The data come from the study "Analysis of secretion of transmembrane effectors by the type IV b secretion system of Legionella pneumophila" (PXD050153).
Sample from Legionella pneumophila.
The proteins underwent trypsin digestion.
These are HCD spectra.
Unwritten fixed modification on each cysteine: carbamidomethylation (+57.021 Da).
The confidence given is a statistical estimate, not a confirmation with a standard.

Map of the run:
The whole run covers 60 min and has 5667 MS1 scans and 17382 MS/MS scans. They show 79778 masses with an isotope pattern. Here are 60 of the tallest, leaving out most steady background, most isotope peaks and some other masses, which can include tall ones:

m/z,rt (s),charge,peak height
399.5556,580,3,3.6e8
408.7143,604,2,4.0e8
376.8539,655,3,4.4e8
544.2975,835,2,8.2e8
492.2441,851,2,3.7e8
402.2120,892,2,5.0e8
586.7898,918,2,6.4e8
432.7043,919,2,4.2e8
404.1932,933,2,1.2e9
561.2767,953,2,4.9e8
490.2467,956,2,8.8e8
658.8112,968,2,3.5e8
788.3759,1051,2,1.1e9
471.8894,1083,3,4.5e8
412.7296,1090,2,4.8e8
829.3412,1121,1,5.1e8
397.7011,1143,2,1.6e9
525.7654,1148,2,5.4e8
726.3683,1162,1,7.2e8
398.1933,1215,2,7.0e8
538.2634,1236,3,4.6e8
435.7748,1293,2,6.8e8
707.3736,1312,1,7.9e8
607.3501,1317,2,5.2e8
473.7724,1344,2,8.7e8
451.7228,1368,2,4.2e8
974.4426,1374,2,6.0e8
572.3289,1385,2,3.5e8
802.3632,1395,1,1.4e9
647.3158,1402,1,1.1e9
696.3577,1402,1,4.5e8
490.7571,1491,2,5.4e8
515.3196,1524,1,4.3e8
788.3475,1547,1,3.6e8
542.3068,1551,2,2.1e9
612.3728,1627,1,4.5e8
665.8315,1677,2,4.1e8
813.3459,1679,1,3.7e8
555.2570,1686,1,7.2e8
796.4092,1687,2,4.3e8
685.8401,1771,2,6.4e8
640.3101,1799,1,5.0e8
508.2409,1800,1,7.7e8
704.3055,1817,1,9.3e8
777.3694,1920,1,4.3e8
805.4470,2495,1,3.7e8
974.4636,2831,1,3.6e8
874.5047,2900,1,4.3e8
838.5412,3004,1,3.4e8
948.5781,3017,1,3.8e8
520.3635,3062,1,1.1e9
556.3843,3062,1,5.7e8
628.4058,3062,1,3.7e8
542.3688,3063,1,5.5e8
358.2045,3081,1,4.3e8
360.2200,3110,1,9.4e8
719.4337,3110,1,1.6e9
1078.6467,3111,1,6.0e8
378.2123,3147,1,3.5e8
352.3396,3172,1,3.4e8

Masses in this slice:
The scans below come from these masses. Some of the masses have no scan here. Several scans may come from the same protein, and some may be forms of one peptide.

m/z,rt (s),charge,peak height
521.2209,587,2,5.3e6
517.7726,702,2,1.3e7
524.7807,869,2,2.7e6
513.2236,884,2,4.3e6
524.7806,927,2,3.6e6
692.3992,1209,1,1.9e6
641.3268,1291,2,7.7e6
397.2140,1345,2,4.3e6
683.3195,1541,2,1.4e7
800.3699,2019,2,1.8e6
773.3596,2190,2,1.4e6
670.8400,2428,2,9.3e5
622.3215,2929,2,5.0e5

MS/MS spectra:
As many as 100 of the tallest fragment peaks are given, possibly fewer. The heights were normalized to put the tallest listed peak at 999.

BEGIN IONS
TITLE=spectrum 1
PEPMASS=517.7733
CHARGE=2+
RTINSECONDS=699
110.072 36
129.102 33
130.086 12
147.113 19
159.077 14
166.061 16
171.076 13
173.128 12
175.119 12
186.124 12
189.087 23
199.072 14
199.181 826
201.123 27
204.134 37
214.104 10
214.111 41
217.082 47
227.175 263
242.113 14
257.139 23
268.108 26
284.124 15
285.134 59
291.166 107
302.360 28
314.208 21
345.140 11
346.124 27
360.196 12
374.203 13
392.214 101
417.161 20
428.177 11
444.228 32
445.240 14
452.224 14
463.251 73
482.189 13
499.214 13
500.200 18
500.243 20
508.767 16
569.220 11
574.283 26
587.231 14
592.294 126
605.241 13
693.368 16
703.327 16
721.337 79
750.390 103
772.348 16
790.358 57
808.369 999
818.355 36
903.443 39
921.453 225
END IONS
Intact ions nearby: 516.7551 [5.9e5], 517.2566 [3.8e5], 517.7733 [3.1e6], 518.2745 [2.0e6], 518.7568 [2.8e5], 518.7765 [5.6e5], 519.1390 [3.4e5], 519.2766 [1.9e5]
Annotation: y1 +K = 147.113 | y2 +G = 204.134 | y3 +S = 291.166 | y4 +T = 392.214 | y5 +A = 463.251 | y6 +E = 592.294 | y7 +E = 721.337 | y8 +S = 808.369 | y9 +L = 921.453 | b2 +IL = 227.175 | b3 +S = 314.208 | y1-H2O = 129.102 | y1-NH3 = 130.086 | y2-H2O = 186.124 | y4-H2O = 374.203 | y5-H2O = 445.240 | y6-H2O = 574.283 | y7-H2O = 703.327 | y8-H2O = 790.358 | y9-H2O = 903.443 | y9-H2O++ = 452.224 | a2 = 199.181 | precursor-H2O++ = 508.767 | int(TS-H2O) = 171.076 | int(LS-CO) = 173.128 | int(TS) = 189.087 | int(SE-H2O) = 199.072 | int(LS) = 201.123 | int(SE) = 217.082 | int(SEE) = 346.124 | int(SEEA) = 417.161
Sequences that fit:
  ILSEEATSGK (confidence 99%)
Protein: Multidrug resistance protein (lpg0720, Q5ZXL1)

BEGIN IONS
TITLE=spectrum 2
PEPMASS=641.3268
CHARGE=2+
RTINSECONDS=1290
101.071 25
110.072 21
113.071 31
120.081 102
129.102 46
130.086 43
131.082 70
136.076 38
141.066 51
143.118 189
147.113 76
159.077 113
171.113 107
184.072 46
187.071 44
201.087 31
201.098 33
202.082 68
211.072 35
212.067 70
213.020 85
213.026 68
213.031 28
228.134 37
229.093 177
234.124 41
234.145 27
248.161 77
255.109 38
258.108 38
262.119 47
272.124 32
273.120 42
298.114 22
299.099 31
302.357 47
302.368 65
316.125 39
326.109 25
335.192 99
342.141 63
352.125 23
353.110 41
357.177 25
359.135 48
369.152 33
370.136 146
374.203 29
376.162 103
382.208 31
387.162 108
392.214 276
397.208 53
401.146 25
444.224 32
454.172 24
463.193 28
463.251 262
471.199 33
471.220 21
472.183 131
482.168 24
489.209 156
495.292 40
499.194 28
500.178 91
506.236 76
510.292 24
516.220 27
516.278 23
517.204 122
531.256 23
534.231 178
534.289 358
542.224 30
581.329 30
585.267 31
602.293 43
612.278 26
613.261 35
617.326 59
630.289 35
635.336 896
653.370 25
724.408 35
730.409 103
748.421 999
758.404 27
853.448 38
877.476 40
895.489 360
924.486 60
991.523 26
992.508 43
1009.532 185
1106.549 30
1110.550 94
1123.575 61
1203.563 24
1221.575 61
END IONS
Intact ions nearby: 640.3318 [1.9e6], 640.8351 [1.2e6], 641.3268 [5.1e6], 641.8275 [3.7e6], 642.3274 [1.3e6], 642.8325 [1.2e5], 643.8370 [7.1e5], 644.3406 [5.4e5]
Annotation: y1 +K = 147.113 | y2 +T = 248.161 | y3 +S = 335.192 | y4 +G = 392.214 | y5 +A = 463.251 | y6 +A = 534.289 | y7 +T = 635.336 | y8 +L = 748.421 | y9 +F = 895.489 | y10 +N = 1009.532 | y11 +N = 1123.575 | b2 +AS = 159.077 | b3 +N = 273.120 | b4 +N = 387.162 | b5 +F = 534.231 | y1-H2O = 129.102 | y1-NH3 = 130.086 | y4-H2O = 374.203 | y6-H2O = 516.278 | y7-H2O = 617.326 | y8-H2O = 730.409 | y9-H2O = 877.476 | y10-H2O = 991.523 | y10-NH3 = 992.508 | y11-NH3 = 1106.549 | b2-H2O = 141.066 | b3-H2O = 255.109 | b4-H2O = 369.152 | b4-NH3 = 370.136 | b5-H2O = 516.220 | b5-NH3 = 517.204 | b6-NH3 = 630.289 | a2 = 131.082 | a5 = 506.236 | int(SN-H2O) = 184.072 | int(NN-CO) = 201.098 | int(SN) = 202.082 | int(NN) = 229.093 | int(NF-CO) = 234.124 | int(NF) = 262.119 | int(SNN-H2O) = 298.114 | int(SNN) = 316.125 | int(NNF) = 376.162 | int(SNNF) = 463.193 | imm(F) = 120.081
Sequences that fit:
  ASNNFLTAAGSTK (confidence 99%)
Protein: Multidrug resistance protein (lpg0720, Q5ZXL1)

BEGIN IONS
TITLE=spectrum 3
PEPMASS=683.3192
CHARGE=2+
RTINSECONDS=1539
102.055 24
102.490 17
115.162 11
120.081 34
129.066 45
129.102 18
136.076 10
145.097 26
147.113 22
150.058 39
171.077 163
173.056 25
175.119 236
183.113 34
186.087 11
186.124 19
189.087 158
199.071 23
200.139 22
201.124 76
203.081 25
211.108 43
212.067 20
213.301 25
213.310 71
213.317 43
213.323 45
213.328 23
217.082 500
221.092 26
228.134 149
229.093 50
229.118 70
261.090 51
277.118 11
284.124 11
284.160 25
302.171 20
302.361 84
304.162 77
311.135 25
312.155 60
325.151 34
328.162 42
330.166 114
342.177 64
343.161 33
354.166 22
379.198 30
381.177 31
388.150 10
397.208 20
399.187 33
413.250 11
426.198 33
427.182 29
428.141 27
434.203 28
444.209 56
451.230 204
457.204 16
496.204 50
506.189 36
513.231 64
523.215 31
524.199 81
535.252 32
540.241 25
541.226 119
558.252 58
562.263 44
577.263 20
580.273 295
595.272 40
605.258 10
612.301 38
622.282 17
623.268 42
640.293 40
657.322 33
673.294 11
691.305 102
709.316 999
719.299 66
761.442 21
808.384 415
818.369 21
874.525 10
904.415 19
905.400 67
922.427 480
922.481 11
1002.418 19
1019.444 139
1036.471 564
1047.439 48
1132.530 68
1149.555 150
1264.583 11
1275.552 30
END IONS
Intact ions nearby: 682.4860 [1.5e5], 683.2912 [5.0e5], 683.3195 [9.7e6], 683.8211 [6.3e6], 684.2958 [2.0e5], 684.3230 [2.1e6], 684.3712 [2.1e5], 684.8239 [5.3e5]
Annotation: y1 +R = 175.119 | y2 +E = 304.162 | y3 +F = 451.230 | y4 +E = 580.273 | y5 +E = 709.316 | y6 +V = 808.384 | y7 +N = 922.427 | y8 +N = 1036.471 | y9 +L = 1149.555 | y10 +D = 1264.583 | b2 +TD = 217.082 | b3 +L = 330.166 | b4 +N = 444.209 | b5 +N = 558.252 | b6 +V = 657.322 | y3-NH3 = 434.203 | y4-H2O = 562.263 | y5-H2O = 691.305 | y7-H2O = 904.415 | y7-NH3 = 905.400 | y8-NH3 = 1019.444 | y9-NH3 = 1132.530 | b2-H2O = 199.071 | b3-H2O = 312.155 | b4-H2O = 426.198 | b4-NH3 = 427.182 | b5-H2O = 540.241 | b5-NH3 = 541.226 | b6-NH3 = 640.293 | a2 = 189.087 | a3 = 302.171 | int(LN-CO) = 200.139 | int(DL-CO) = 201.124 | int(LN) = 228.134 | int(NN) = 229.093 | int(DL) = 229.118 | int(EF) = 277.118 | int(NNV) = 328.162 | int(LNN) = 342.177 | int(DLN) = 343.161 | int(DLNN) = 457.204 | imm(E) = 102.055 | imm(F) = 120.081
Sequences that fit:
  TDLNNVEEFER (confidence 99%)
Protein: Multidrug resistance protein (lpg0720, Q5ZXL1)

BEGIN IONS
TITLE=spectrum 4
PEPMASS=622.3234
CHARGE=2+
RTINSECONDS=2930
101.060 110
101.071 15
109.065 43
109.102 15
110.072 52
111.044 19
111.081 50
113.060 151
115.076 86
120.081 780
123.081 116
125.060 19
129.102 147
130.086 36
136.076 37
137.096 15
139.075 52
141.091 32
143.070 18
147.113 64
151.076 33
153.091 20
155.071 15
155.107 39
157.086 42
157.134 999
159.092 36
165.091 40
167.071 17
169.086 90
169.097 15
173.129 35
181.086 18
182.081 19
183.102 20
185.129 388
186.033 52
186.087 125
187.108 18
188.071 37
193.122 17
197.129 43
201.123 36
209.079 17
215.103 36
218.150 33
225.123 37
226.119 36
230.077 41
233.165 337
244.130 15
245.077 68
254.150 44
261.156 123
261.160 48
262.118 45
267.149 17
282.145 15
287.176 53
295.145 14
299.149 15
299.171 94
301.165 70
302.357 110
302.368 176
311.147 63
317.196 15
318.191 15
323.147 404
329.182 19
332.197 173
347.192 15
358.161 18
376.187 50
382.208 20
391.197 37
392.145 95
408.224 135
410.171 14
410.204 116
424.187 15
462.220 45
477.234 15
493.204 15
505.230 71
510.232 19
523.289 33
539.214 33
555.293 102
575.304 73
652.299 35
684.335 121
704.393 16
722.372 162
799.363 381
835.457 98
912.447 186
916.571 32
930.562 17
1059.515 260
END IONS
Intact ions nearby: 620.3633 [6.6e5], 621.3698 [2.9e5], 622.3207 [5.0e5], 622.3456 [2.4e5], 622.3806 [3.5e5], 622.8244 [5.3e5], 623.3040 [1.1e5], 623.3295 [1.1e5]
Annotation: y1 +K = 147.113 | y2 +N = 261.156 | y3 +F = 408.224 | y4 +F = 555.293 | y5 +E = 684.335 | y6 +D = 799.363 | y7 +L = 912.447 | y8 +F = 1059.515 | b2 +AI = 185.129 | b3 +F = 332.197 | y1-H2O = 129.102 | y1-NH3 = 130.086 | y2-NH3 = 244.130 | y3-NH3 = 391.197 | a2 = 157.134 | int(IF-CO) = 233.165 | int(DE) = 245.077 | int(IF) = 261.160 | int(FN) = 262.118 | int(FF-CO) = 267.149 | int(FF) = 295.145 | int(LDE) = 358.161 | int(FLD) = 376.187 | int(DEF) = 392.145 | int(EFF) = 424.187 | int(FLDE) = 505.230 | int(DEFF) = 539.214 | imm(F) = 120.081
Sequences that fit:
  AIFLDEFFNK (confidence 99%)
Protein: Multidrug resistance protein (lpg0720, Q5ZXL1)

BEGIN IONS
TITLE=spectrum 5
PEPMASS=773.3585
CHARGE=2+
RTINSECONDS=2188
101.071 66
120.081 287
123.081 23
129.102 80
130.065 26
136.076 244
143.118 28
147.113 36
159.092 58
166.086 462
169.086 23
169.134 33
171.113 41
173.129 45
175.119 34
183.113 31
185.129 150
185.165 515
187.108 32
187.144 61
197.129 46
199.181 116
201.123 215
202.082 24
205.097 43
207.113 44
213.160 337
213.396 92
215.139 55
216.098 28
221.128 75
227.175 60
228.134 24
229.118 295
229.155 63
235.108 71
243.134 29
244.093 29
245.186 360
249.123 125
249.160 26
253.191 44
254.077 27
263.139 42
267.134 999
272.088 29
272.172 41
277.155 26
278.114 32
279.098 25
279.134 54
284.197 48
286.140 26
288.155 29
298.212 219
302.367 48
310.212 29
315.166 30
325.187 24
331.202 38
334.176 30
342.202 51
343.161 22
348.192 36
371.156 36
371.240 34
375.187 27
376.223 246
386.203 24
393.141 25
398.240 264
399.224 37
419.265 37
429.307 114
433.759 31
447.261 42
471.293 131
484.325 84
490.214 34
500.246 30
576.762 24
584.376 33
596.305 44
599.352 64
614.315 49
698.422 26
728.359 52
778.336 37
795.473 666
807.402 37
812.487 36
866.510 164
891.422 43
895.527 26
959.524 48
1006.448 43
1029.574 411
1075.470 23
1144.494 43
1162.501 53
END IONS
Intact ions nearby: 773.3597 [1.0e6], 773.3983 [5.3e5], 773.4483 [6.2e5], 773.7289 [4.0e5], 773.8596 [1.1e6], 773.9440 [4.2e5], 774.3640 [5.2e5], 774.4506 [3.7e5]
Annotation: y1 +F = 166.086 | y2 +T = 267.134 | b2 +VE = 229.118 | b3 +L = 342.202 | b4 +G = 399.224 | b6 +SQ = 614.315 | b7 +N = 728.359 | b8 +Y = 891.422 | b9 +D = 1006.448 | y2-H2O = 249.123 | y3-H2O = 348.192 | b6-H2O = 596.305 | b10-H2O = 1075.470 | b11-H2O = 1162.501 | a2 = 201.123 | int(SVT) = 288.155 | int(SSVT) = 375.187 | int(LGSQ) = 386.203 | int(NYD) = 393.141 | imm(Q) = 101.071 | imm(F) = 120.081 | imm(Y) = 136.076
Sequences that fit:
  VELGSQNYDSSVTF (confidence 99%)
Protein: Multidrug resistance protein (lpg0720, Q5ZXL1)

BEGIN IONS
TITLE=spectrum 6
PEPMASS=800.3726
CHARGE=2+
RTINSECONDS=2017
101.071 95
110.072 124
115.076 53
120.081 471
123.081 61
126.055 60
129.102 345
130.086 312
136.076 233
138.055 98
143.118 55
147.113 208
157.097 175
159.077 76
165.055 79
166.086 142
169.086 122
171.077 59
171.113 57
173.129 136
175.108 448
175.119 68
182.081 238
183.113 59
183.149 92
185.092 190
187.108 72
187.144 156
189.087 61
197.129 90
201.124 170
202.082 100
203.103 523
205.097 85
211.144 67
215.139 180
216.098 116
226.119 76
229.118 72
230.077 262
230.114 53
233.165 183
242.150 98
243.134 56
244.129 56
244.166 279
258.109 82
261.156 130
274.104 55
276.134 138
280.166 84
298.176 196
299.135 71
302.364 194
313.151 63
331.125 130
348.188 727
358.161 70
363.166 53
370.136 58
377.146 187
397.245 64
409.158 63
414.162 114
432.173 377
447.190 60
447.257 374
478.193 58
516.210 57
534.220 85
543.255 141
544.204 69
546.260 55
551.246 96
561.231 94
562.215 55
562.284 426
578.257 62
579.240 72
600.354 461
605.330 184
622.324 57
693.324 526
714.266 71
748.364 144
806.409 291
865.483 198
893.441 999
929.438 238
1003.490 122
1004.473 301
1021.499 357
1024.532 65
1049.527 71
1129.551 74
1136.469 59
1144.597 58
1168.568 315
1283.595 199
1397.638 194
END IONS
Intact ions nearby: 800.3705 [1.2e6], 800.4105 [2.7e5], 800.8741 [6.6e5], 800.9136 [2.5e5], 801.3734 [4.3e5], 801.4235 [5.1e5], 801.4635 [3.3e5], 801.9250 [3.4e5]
Annotation: y1 +K = 147.113 | y2 +N = 261.156 | y3 +S = 348.188 | y4 +V = 447.257 | y5 +D = 562.284 | y6 +M = 693.324 | y7 +L = 806.409 | y8 +S = 893.441 | y9 +Q = 1021.499 | y10 +F = 1168.568 | y11 +D = 1283.595 | y12 +N = 1397.638 | b2 +TT = 203.103 | b4 +ND = 432.173 | b5 +F = 579.240 | y1-H2O = 129.102 | y1-NH3 = 130.086 | y2-NH3 = 244.129 | y9-H2O = 1003.490 | y9-NH3 = 1004.473 | b2-H2O = 185.092 | b3-H2O = 299.135 | b4-H2O = 414.162 | b5-H2O = 561.231 | b5-NH3 = 562.215 | a2 = 175.108 | a5 = 551.246 | int(SL-CO) = 173.129 | int(SL-H2O) = 183.113 | int(VS) = 187.108 | int(SL) = 201.124 | int(SN) = 202.082 | int(TN) = 216.098 | int(ND) = 230.077 | int(FQ) = 276.134 | int(TND) = 331.125 | int(FQS) = 363.166 | int(NDF) = 377.146 | int(SLMD) = 447.190 | int(TNDF) = 478.193 | imm(Q) = 101.071 | imm(F) = 120.081
Sequences that fit:
  TTNDFQSLMDVSNK (confidence 99%)
Protein: Multidrug resistance protein (lpg0720, Q5ZXL1)

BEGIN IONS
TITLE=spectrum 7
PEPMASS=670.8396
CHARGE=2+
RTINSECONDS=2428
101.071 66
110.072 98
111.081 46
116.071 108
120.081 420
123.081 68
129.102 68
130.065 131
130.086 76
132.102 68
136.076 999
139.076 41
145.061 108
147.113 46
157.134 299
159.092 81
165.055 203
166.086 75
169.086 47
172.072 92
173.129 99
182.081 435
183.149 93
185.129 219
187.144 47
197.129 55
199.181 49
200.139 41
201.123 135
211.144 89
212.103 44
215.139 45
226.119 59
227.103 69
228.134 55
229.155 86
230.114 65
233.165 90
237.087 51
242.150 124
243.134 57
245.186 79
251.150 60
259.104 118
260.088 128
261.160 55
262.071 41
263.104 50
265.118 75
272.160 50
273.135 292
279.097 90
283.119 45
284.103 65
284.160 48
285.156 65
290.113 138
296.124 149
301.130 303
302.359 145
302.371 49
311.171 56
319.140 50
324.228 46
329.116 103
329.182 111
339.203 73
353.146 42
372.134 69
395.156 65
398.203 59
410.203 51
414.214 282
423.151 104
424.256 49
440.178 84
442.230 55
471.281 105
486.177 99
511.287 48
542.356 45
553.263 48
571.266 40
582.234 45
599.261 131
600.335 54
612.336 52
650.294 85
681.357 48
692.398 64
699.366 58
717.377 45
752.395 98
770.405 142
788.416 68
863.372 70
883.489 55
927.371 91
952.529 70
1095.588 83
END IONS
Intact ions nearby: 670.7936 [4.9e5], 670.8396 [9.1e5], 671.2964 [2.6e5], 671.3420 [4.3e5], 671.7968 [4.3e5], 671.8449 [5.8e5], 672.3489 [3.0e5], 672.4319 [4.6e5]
Annotation: y1 +Y = 182.081 | y2 +N = 296.124 | y3 +G = 353.146 | y4 +S = 440.178 | y5 +L = 553.263 | b2 +AL = 185.129 | b3 +G = 242.150 | b4 +S = 329.182 | b8 = 717.377 | b9 +A = 788.416 | y2-NH3 = 279.097 | y4-NH3 = 423.151 | b4-H2O = 311.171 | b5-H2O = 398.203 | b6-H2O = 511.287 | b7-H2O = 612.336 | b8-H2O = 699.366 | b9-H2O = 770.405 | b10-H2O = 883.489 | a2 = 157.134 | int(SGN) = 259.104 | int(SAL) = 272.160 | imm(Y) = 136.076
Sequences that fit:
  ALGSSLTSALSGNY (confidence 99%)
Protein: Multidrug resistance protein (lpg0720, Q5ZXL1)

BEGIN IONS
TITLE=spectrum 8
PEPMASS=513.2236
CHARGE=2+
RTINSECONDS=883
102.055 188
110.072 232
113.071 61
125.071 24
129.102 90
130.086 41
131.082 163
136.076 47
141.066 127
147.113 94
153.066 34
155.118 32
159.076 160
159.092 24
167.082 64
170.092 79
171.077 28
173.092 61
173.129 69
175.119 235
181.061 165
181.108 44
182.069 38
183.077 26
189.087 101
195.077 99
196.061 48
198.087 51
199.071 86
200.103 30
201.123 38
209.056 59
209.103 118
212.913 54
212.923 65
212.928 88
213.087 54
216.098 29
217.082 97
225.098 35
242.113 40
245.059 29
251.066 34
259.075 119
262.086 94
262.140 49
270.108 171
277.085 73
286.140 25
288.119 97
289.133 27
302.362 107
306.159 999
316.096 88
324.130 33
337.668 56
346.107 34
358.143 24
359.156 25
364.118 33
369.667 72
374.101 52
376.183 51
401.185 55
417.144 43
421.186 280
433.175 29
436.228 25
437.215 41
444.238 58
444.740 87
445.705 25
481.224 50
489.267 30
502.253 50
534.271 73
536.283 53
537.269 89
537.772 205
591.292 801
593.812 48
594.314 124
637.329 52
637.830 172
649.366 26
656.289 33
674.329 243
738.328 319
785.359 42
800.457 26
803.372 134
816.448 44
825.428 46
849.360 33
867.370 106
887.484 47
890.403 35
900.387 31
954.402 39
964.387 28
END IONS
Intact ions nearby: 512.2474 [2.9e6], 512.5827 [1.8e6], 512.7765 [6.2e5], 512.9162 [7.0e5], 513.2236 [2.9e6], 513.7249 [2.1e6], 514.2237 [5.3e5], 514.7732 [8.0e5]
Annotation: y1 +R = 175.119 | y2 +M = 306.159 | y3 +D = 421.186 | y4 +L = 534.271 | y5 +G = 591.292 | y6 +M(ox) = 738.328 | y6++ = 369.667 | y7 +E = 867.370 | y8 +S = 954.402 | b2 +AS = 159.076 | b3 +E = 288.119 | y2-NH3 = 289.133 | y6-CH4SO = 674.329 | y6-CH4SO++ = 337.668 | y7-CH4SO = 803.372 | y7-H2O = 849.360 | y8-CH4SO = 890.403 | b2-H2O = 141.066 | b3-H2O = 270.108 | b4-H2O = 417.144 | b7-CH4SO = 656.289 | a2 = 131.082 | precursor-CH4SO++ = 481.224 | int(SE-CO) = 189.087 | int(SE-H2O) = 199.071 | int(SE) = 217.082 | int(EM(ox)-H2O) = 259.075 | int(EM(ox)) = 277.085 | int(GLD) = 286.140 | int(SEM(ox)-H2O) = 346.107 | int(SEM(ox)) = 364.118 | int(M(ox)GLD) = 433.175 | imm(E) = 102.055
Sequences that fit:
  ASEM(ox)GLDMR (confidence 99%)
Protein: Multidrug resistance protein (lpg0720, Q5ZXL1)
Probable second peptide in the scan: HADLVLNDK (2+, m/z 512.78): y1 = 147.113 | b2 = 209.103 | y2 = 262.140 | b3 = 324.130 | y3 = 376.183 | b4 = 437.215 | y4 = 489.267 | b5 = 536.283 | b6 = 649.366 | y7 = 816.448 | y8 = 887.484

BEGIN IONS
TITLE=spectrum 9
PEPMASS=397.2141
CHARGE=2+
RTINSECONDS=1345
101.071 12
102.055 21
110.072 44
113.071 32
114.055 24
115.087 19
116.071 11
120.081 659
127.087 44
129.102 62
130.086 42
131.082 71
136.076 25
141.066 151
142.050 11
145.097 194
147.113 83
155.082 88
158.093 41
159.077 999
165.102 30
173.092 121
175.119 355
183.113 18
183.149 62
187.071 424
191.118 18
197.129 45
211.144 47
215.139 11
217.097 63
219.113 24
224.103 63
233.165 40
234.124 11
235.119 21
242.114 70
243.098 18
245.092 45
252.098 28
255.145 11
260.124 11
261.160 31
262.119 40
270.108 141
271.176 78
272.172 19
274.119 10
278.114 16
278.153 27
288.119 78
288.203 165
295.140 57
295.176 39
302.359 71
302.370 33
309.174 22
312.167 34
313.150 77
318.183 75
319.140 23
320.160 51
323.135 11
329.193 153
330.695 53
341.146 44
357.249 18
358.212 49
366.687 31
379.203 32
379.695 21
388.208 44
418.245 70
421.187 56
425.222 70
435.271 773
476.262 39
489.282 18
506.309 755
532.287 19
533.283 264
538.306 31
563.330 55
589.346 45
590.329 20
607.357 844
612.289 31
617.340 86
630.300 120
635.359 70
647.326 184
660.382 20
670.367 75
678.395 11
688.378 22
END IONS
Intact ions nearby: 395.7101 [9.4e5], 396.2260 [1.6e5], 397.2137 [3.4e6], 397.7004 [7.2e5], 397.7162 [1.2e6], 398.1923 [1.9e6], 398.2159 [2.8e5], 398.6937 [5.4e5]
Annotation: y1 +R = 175.119 | y2 +I = 288.203 | y3 +F = 435.271 | y4 +A = 506.309 | y5 +T = 607.357 | y6 +A = 678.395 | b2 +DA = 187.071 | b3 +T = 288.119 | y1-NH3 = 158.093 | y2-NH3 = 271.176 | y3-NH3 = 418.245 | y4-NH3 = 489.282 | y5-H2O = 589.346 | y5-NH3 = 590.329 | y5-H2O++ = 295.176 | y6-H2O = 660.382 | y6-H2O++ = 330.695 | b3-H2O = 270.108 | b4-H2O = 341.146 | a2 = 159.077 | a3 = 260.124 | precursor-H2O++ = 388.208 | int(AT-CO) = 145.097 | int(AT-H2O) = 155.082 | int(AT) = 173.092 | int(AF-CO) = 191.118 | int(AF) = 219.113 | int(FI-CO) = 233.165 | int(FI) = 261.160 | int(TAF) = 320.160 | imm(F) = 120.081
Sequences that fit:
  DATAFIR (confidence 99%)
Protein: Multidrug resistance protein (lpg0720, Q5ZXL1)

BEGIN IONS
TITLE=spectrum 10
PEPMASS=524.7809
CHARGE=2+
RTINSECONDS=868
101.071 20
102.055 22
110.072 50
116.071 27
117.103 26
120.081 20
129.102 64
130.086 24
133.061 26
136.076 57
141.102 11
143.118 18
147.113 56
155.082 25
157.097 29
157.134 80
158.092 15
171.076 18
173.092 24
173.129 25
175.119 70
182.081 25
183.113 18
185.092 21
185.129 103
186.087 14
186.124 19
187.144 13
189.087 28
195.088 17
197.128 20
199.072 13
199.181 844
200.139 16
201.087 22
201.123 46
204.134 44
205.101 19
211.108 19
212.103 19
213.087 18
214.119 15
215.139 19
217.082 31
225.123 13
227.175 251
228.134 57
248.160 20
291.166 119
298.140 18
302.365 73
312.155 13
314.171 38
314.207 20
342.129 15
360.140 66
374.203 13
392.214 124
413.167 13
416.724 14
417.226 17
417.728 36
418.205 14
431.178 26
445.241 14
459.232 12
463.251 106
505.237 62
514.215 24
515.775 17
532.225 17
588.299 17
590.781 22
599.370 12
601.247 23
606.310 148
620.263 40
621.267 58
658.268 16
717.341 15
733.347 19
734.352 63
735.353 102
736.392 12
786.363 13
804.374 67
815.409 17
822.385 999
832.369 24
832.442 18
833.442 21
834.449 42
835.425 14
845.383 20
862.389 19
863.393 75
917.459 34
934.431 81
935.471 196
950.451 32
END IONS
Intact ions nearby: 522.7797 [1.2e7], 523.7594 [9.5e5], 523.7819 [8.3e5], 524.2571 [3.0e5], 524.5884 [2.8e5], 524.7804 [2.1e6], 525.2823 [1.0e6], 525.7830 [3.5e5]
Relative to scan 1, this peptide measures about 14.02 Da heavier. Recurring here: scan 1's b2, b3, y1, y2, y3, y4 and y5. Moved by the same mass: that scan's y6 to 606.310, y7 to 735.353, y8 to 822.385, y9 to 935.471.
Annotation: y1 +K = 147.113 | y2 +G = 204.134 | y3 +S = 291.166 | y4 +T = 392.214 | y5 +A = 463.251 | y6 +E(me) = 606.310 | y7 +E = 735.353 | y8 +S = 822.385 | y9 +L = 935.471 | b2 +IL = 227.175 | b3 +S = 314.207 | y1-H2O = 129.102 | y1-NH3 = 130.086 | y2-H2O = 186.124 | y4-H2O = 374.203 | y5-H2O = 445.241 | y6-H2O = 588.299 | y7-H2O = 717.341 | y8-H2O = 804.374 | y9-H2O = 917.459 | y9-H2O++ = 459.232 | a2 = 199.181 | precursor-H2O++ = 515.775 | int(AT-H2O) = 155.082 | int(TS-H2O) = 171.076 | int(AT) = 173.092 | int(LS-CO) = 173.129 | int(LS-H2O) = 183.113 | int(TS) = 189.087 | int(SE-H2O) = 199.072 | int(LS) = 201.123 | int(SE) = 217.082 | int(SEE(me)-H2O) = 342.129 | int(SEE(me)) = 360.140 | int(SEE(me)A) = 431.178 | imm(E) = 102.055
Sequences that fit:
  ILSEE(me)ATSGK (confidence 90%)
Protein: Multidrug resistance protein (lpg0720, Q5ZXL1)

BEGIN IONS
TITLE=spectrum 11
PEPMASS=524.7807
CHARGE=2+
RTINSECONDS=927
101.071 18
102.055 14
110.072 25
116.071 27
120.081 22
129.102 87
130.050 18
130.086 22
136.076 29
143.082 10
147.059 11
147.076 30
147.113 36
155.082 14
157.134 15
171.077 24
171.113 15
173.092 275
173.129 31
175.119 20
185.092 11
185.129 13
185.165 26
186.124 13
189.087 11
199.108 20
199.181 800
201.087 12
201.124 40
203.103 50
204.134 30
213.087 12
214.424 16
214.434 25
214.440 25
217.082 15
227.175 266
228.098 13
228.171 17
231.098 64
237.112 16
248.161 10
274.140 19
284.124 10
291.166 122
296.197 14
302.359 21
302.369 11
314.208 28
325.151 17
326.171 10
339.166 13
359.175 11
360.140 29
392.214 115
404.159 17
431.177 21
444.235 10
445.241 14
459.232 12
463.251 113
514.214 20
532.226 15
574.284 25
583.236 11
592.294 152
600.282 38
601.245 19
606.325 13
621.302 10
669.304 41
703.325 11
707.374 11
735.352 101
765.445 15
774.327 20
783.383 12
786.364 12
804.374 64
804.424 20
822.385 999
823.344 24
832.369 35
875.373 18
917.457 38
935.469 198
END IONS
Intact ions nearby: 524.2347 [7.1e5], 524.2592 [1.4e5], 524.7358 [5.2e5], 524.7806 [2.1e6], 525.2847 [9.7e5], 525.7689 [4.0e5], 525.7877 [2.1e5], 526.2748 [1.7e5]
Same precursor as scan 10. A modification may sit on another residue here, which would move the fragments between the two sites. The peaks in common include scan 10's y1, y2, y3, y4, y5, y7, y8 and y9.
Annotation: y1 +K = 147.113 | y2 +G = 204.134 | y3 +S = 291.166 | y4 +T = 392.214 | y5 +A = 463.251 | y6 +E = 592.294 | y7 +E(me) = 735.352 | y8 +S = 822.385 | y9 +L = 935.469 | b2 +IL = 227.175 | b3 +S = 314.208 | y1-H2O = 129.102 | y1-NH3 = 130.086 | y2-H2O = 186.124 | y3-NH3 = 274.140 | y5-H2O = 445.241 | y6-H2O = 574.284 | y7-H2O++ = 359.175 | y8-H2O = 804.374 | y9-H2O = 917.457 | y9-H2O++ = 459.232 | b3-H2O = 296.197 | a2 = 199.181 | int(AT-H2O) = 155.082 | int(TS-H2O) = 171.077 | int(AT) = 173.092 | int(LS-CO) = 173.129 | int(TS) = 189.087 | int(EA) = 201.087 | int(LS) = 201.124 | int(SE(me)-CO) = 203.103 | int(SE(me)-H2O) = 213.087 | int(SE(me)) = 231.098 | int(SE(me)E) = 360.140 | int(SE(me)EA) = 431.177 | imm(E) = 102.055
Sequences that fit:
  ILSE(me)EATSGK (confidence 90%)
Protein: Multidrug resistance protein (lpg0720, Q5ZXL1)

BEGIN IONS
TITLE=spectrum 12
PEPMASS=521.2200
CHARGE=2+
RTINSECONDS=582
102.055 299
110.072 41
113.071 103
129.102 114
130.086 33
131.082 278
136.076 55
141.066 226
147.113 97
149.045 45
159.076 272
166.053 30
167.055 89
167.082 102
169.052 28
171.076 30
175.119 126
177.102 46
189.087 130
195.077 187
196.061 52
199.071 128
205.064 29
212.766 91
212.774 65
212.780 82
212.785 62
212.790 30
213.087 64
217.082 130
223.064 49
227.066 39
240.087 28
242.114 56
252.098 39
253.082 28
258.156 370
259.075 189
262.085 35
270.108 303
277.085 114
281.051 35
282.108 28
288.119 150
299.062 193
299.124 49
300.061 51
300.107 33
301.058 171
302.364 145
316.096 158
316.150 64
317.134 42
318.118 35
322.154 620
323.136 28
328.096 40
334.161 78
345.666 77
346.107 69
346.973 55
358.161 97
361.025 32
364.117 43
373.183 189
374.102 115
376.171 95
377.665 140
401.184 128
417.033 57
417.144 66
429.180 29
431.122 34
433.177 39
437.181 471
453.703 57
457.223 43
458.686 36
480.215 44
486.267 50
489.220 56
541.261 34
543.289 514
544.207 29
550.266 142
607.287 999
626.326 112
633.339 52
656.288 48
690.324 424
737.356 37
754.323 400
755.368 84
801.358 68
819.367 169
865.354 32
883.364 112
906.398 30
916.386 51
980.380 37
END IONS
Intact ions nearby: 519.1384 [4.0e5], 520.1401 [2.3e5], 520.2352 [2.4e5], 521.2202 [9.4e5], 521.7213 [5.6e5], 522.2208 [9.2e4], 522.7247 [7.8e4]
Relative to scan 8, the neutral mass is about 15.99 Da heavier. The peaks in common include that scan's b2, b3 and y1. Shifted by that mass: that scan's y2 to 322.154, y3 to 437.181, y4 to 550.266, y5 to 607.287, y6 to 754.323.
Annotation: y1 +R = 175.119 | y2 +M(ox) = 322.154 | y3 +D = 437.181 | y4 +L = 550.266 | y5 +G = 607.287 | y6 +M(ox) = 754.323 | y6++ = 377.665 | y7 +E = 883.364 | b2 +AS = 159.076 | b3 +E = 288.119 | y2-CH4SO = 258.156 | y3-CH4SO = 373.183 | y4-CH4SO = 486.267 | y5-CH4SO = 543.289 | y6-CH4SO = 690.324 | y6-CH4SO++ = 345.666 | y7-CH4SO = 819.367 | y7-H2O = 865.354 | y7-H2O++ = 433.177 | y8-CH4SO = 906.398 | b2-H2O = 141.066 | b3-H2O = 270.108 | b4-H2O = 417.144 | b6-CH4SO = 541.261 | b7-CH4SO = 656.288 | a2 = 131.082 | precursor-CH4SO++ = 489.220 | int(SEM(ox)-H2O) = 346.107 | int(SEM(ox)) = 364.117 | imm(E) = 102.055
Sequences that fit:
  ASEM(ox)GLDM(ox)R (confidence 99%)
Protein: Multidrug resistance protein (lpg0720, Q5ZXL1)

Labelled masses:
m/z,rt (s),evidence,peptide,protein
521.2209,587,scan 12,ASEM(ox)GLDM(ox)R,Multidrug resistance protein (Q5ZXL1)
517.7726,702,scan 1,ILSEEATSGK,Multidrug resistance protein (Q5ZXL1)
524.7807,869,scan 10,ILSEE(me)ATSGK,Multidrug resistance protein (Q5ZXL1)
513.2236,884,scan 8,ASEM(ox)GLDMR,Multidrug resistance protein (Q5ZXL1)
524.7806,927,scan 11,ILSE(me)EATSGK,Multidrug resistance protein (Q5ZXL1)
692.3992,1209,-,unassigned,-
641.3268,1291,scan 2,ASNNFLTAAGSTK,Multidrug resistance protein (Q5ZXL1)
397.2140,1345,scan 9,DATAFIR,Multidrug resistance protein (Q5ZXL1)
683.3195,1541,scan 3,TDLNNVEEFER,Multidrug resistance protein (Q5ZXL1)
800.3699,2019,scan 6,TTNDFQSLMDVSNK,Multidrug resistance protein (Q5ZXL1)
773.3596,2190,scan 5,VELGSQNYDSSVTF,Multidrug resistance protein (Q5ZXL1)
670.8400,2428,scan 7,ALGSSLTSALSGNY,Multidrug resistance protein (Q5ZXL1)
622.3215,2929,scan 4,AIFLDEFFNK,Multidrug resistance protein (Q5ZXL1)

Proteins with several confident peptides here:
- Scans 1, 2, 3, 4, 5, 6, 7, 8, 9, 10, 11 and 12: 9 peptides of Multidrug resistance protein (lpg0720, Q5ZXL1). These scans cover residues 208-220, 232-242, 261-274, 321-327, 488-497, 499-508, 659-672 and 706-728 of its 1015 residues.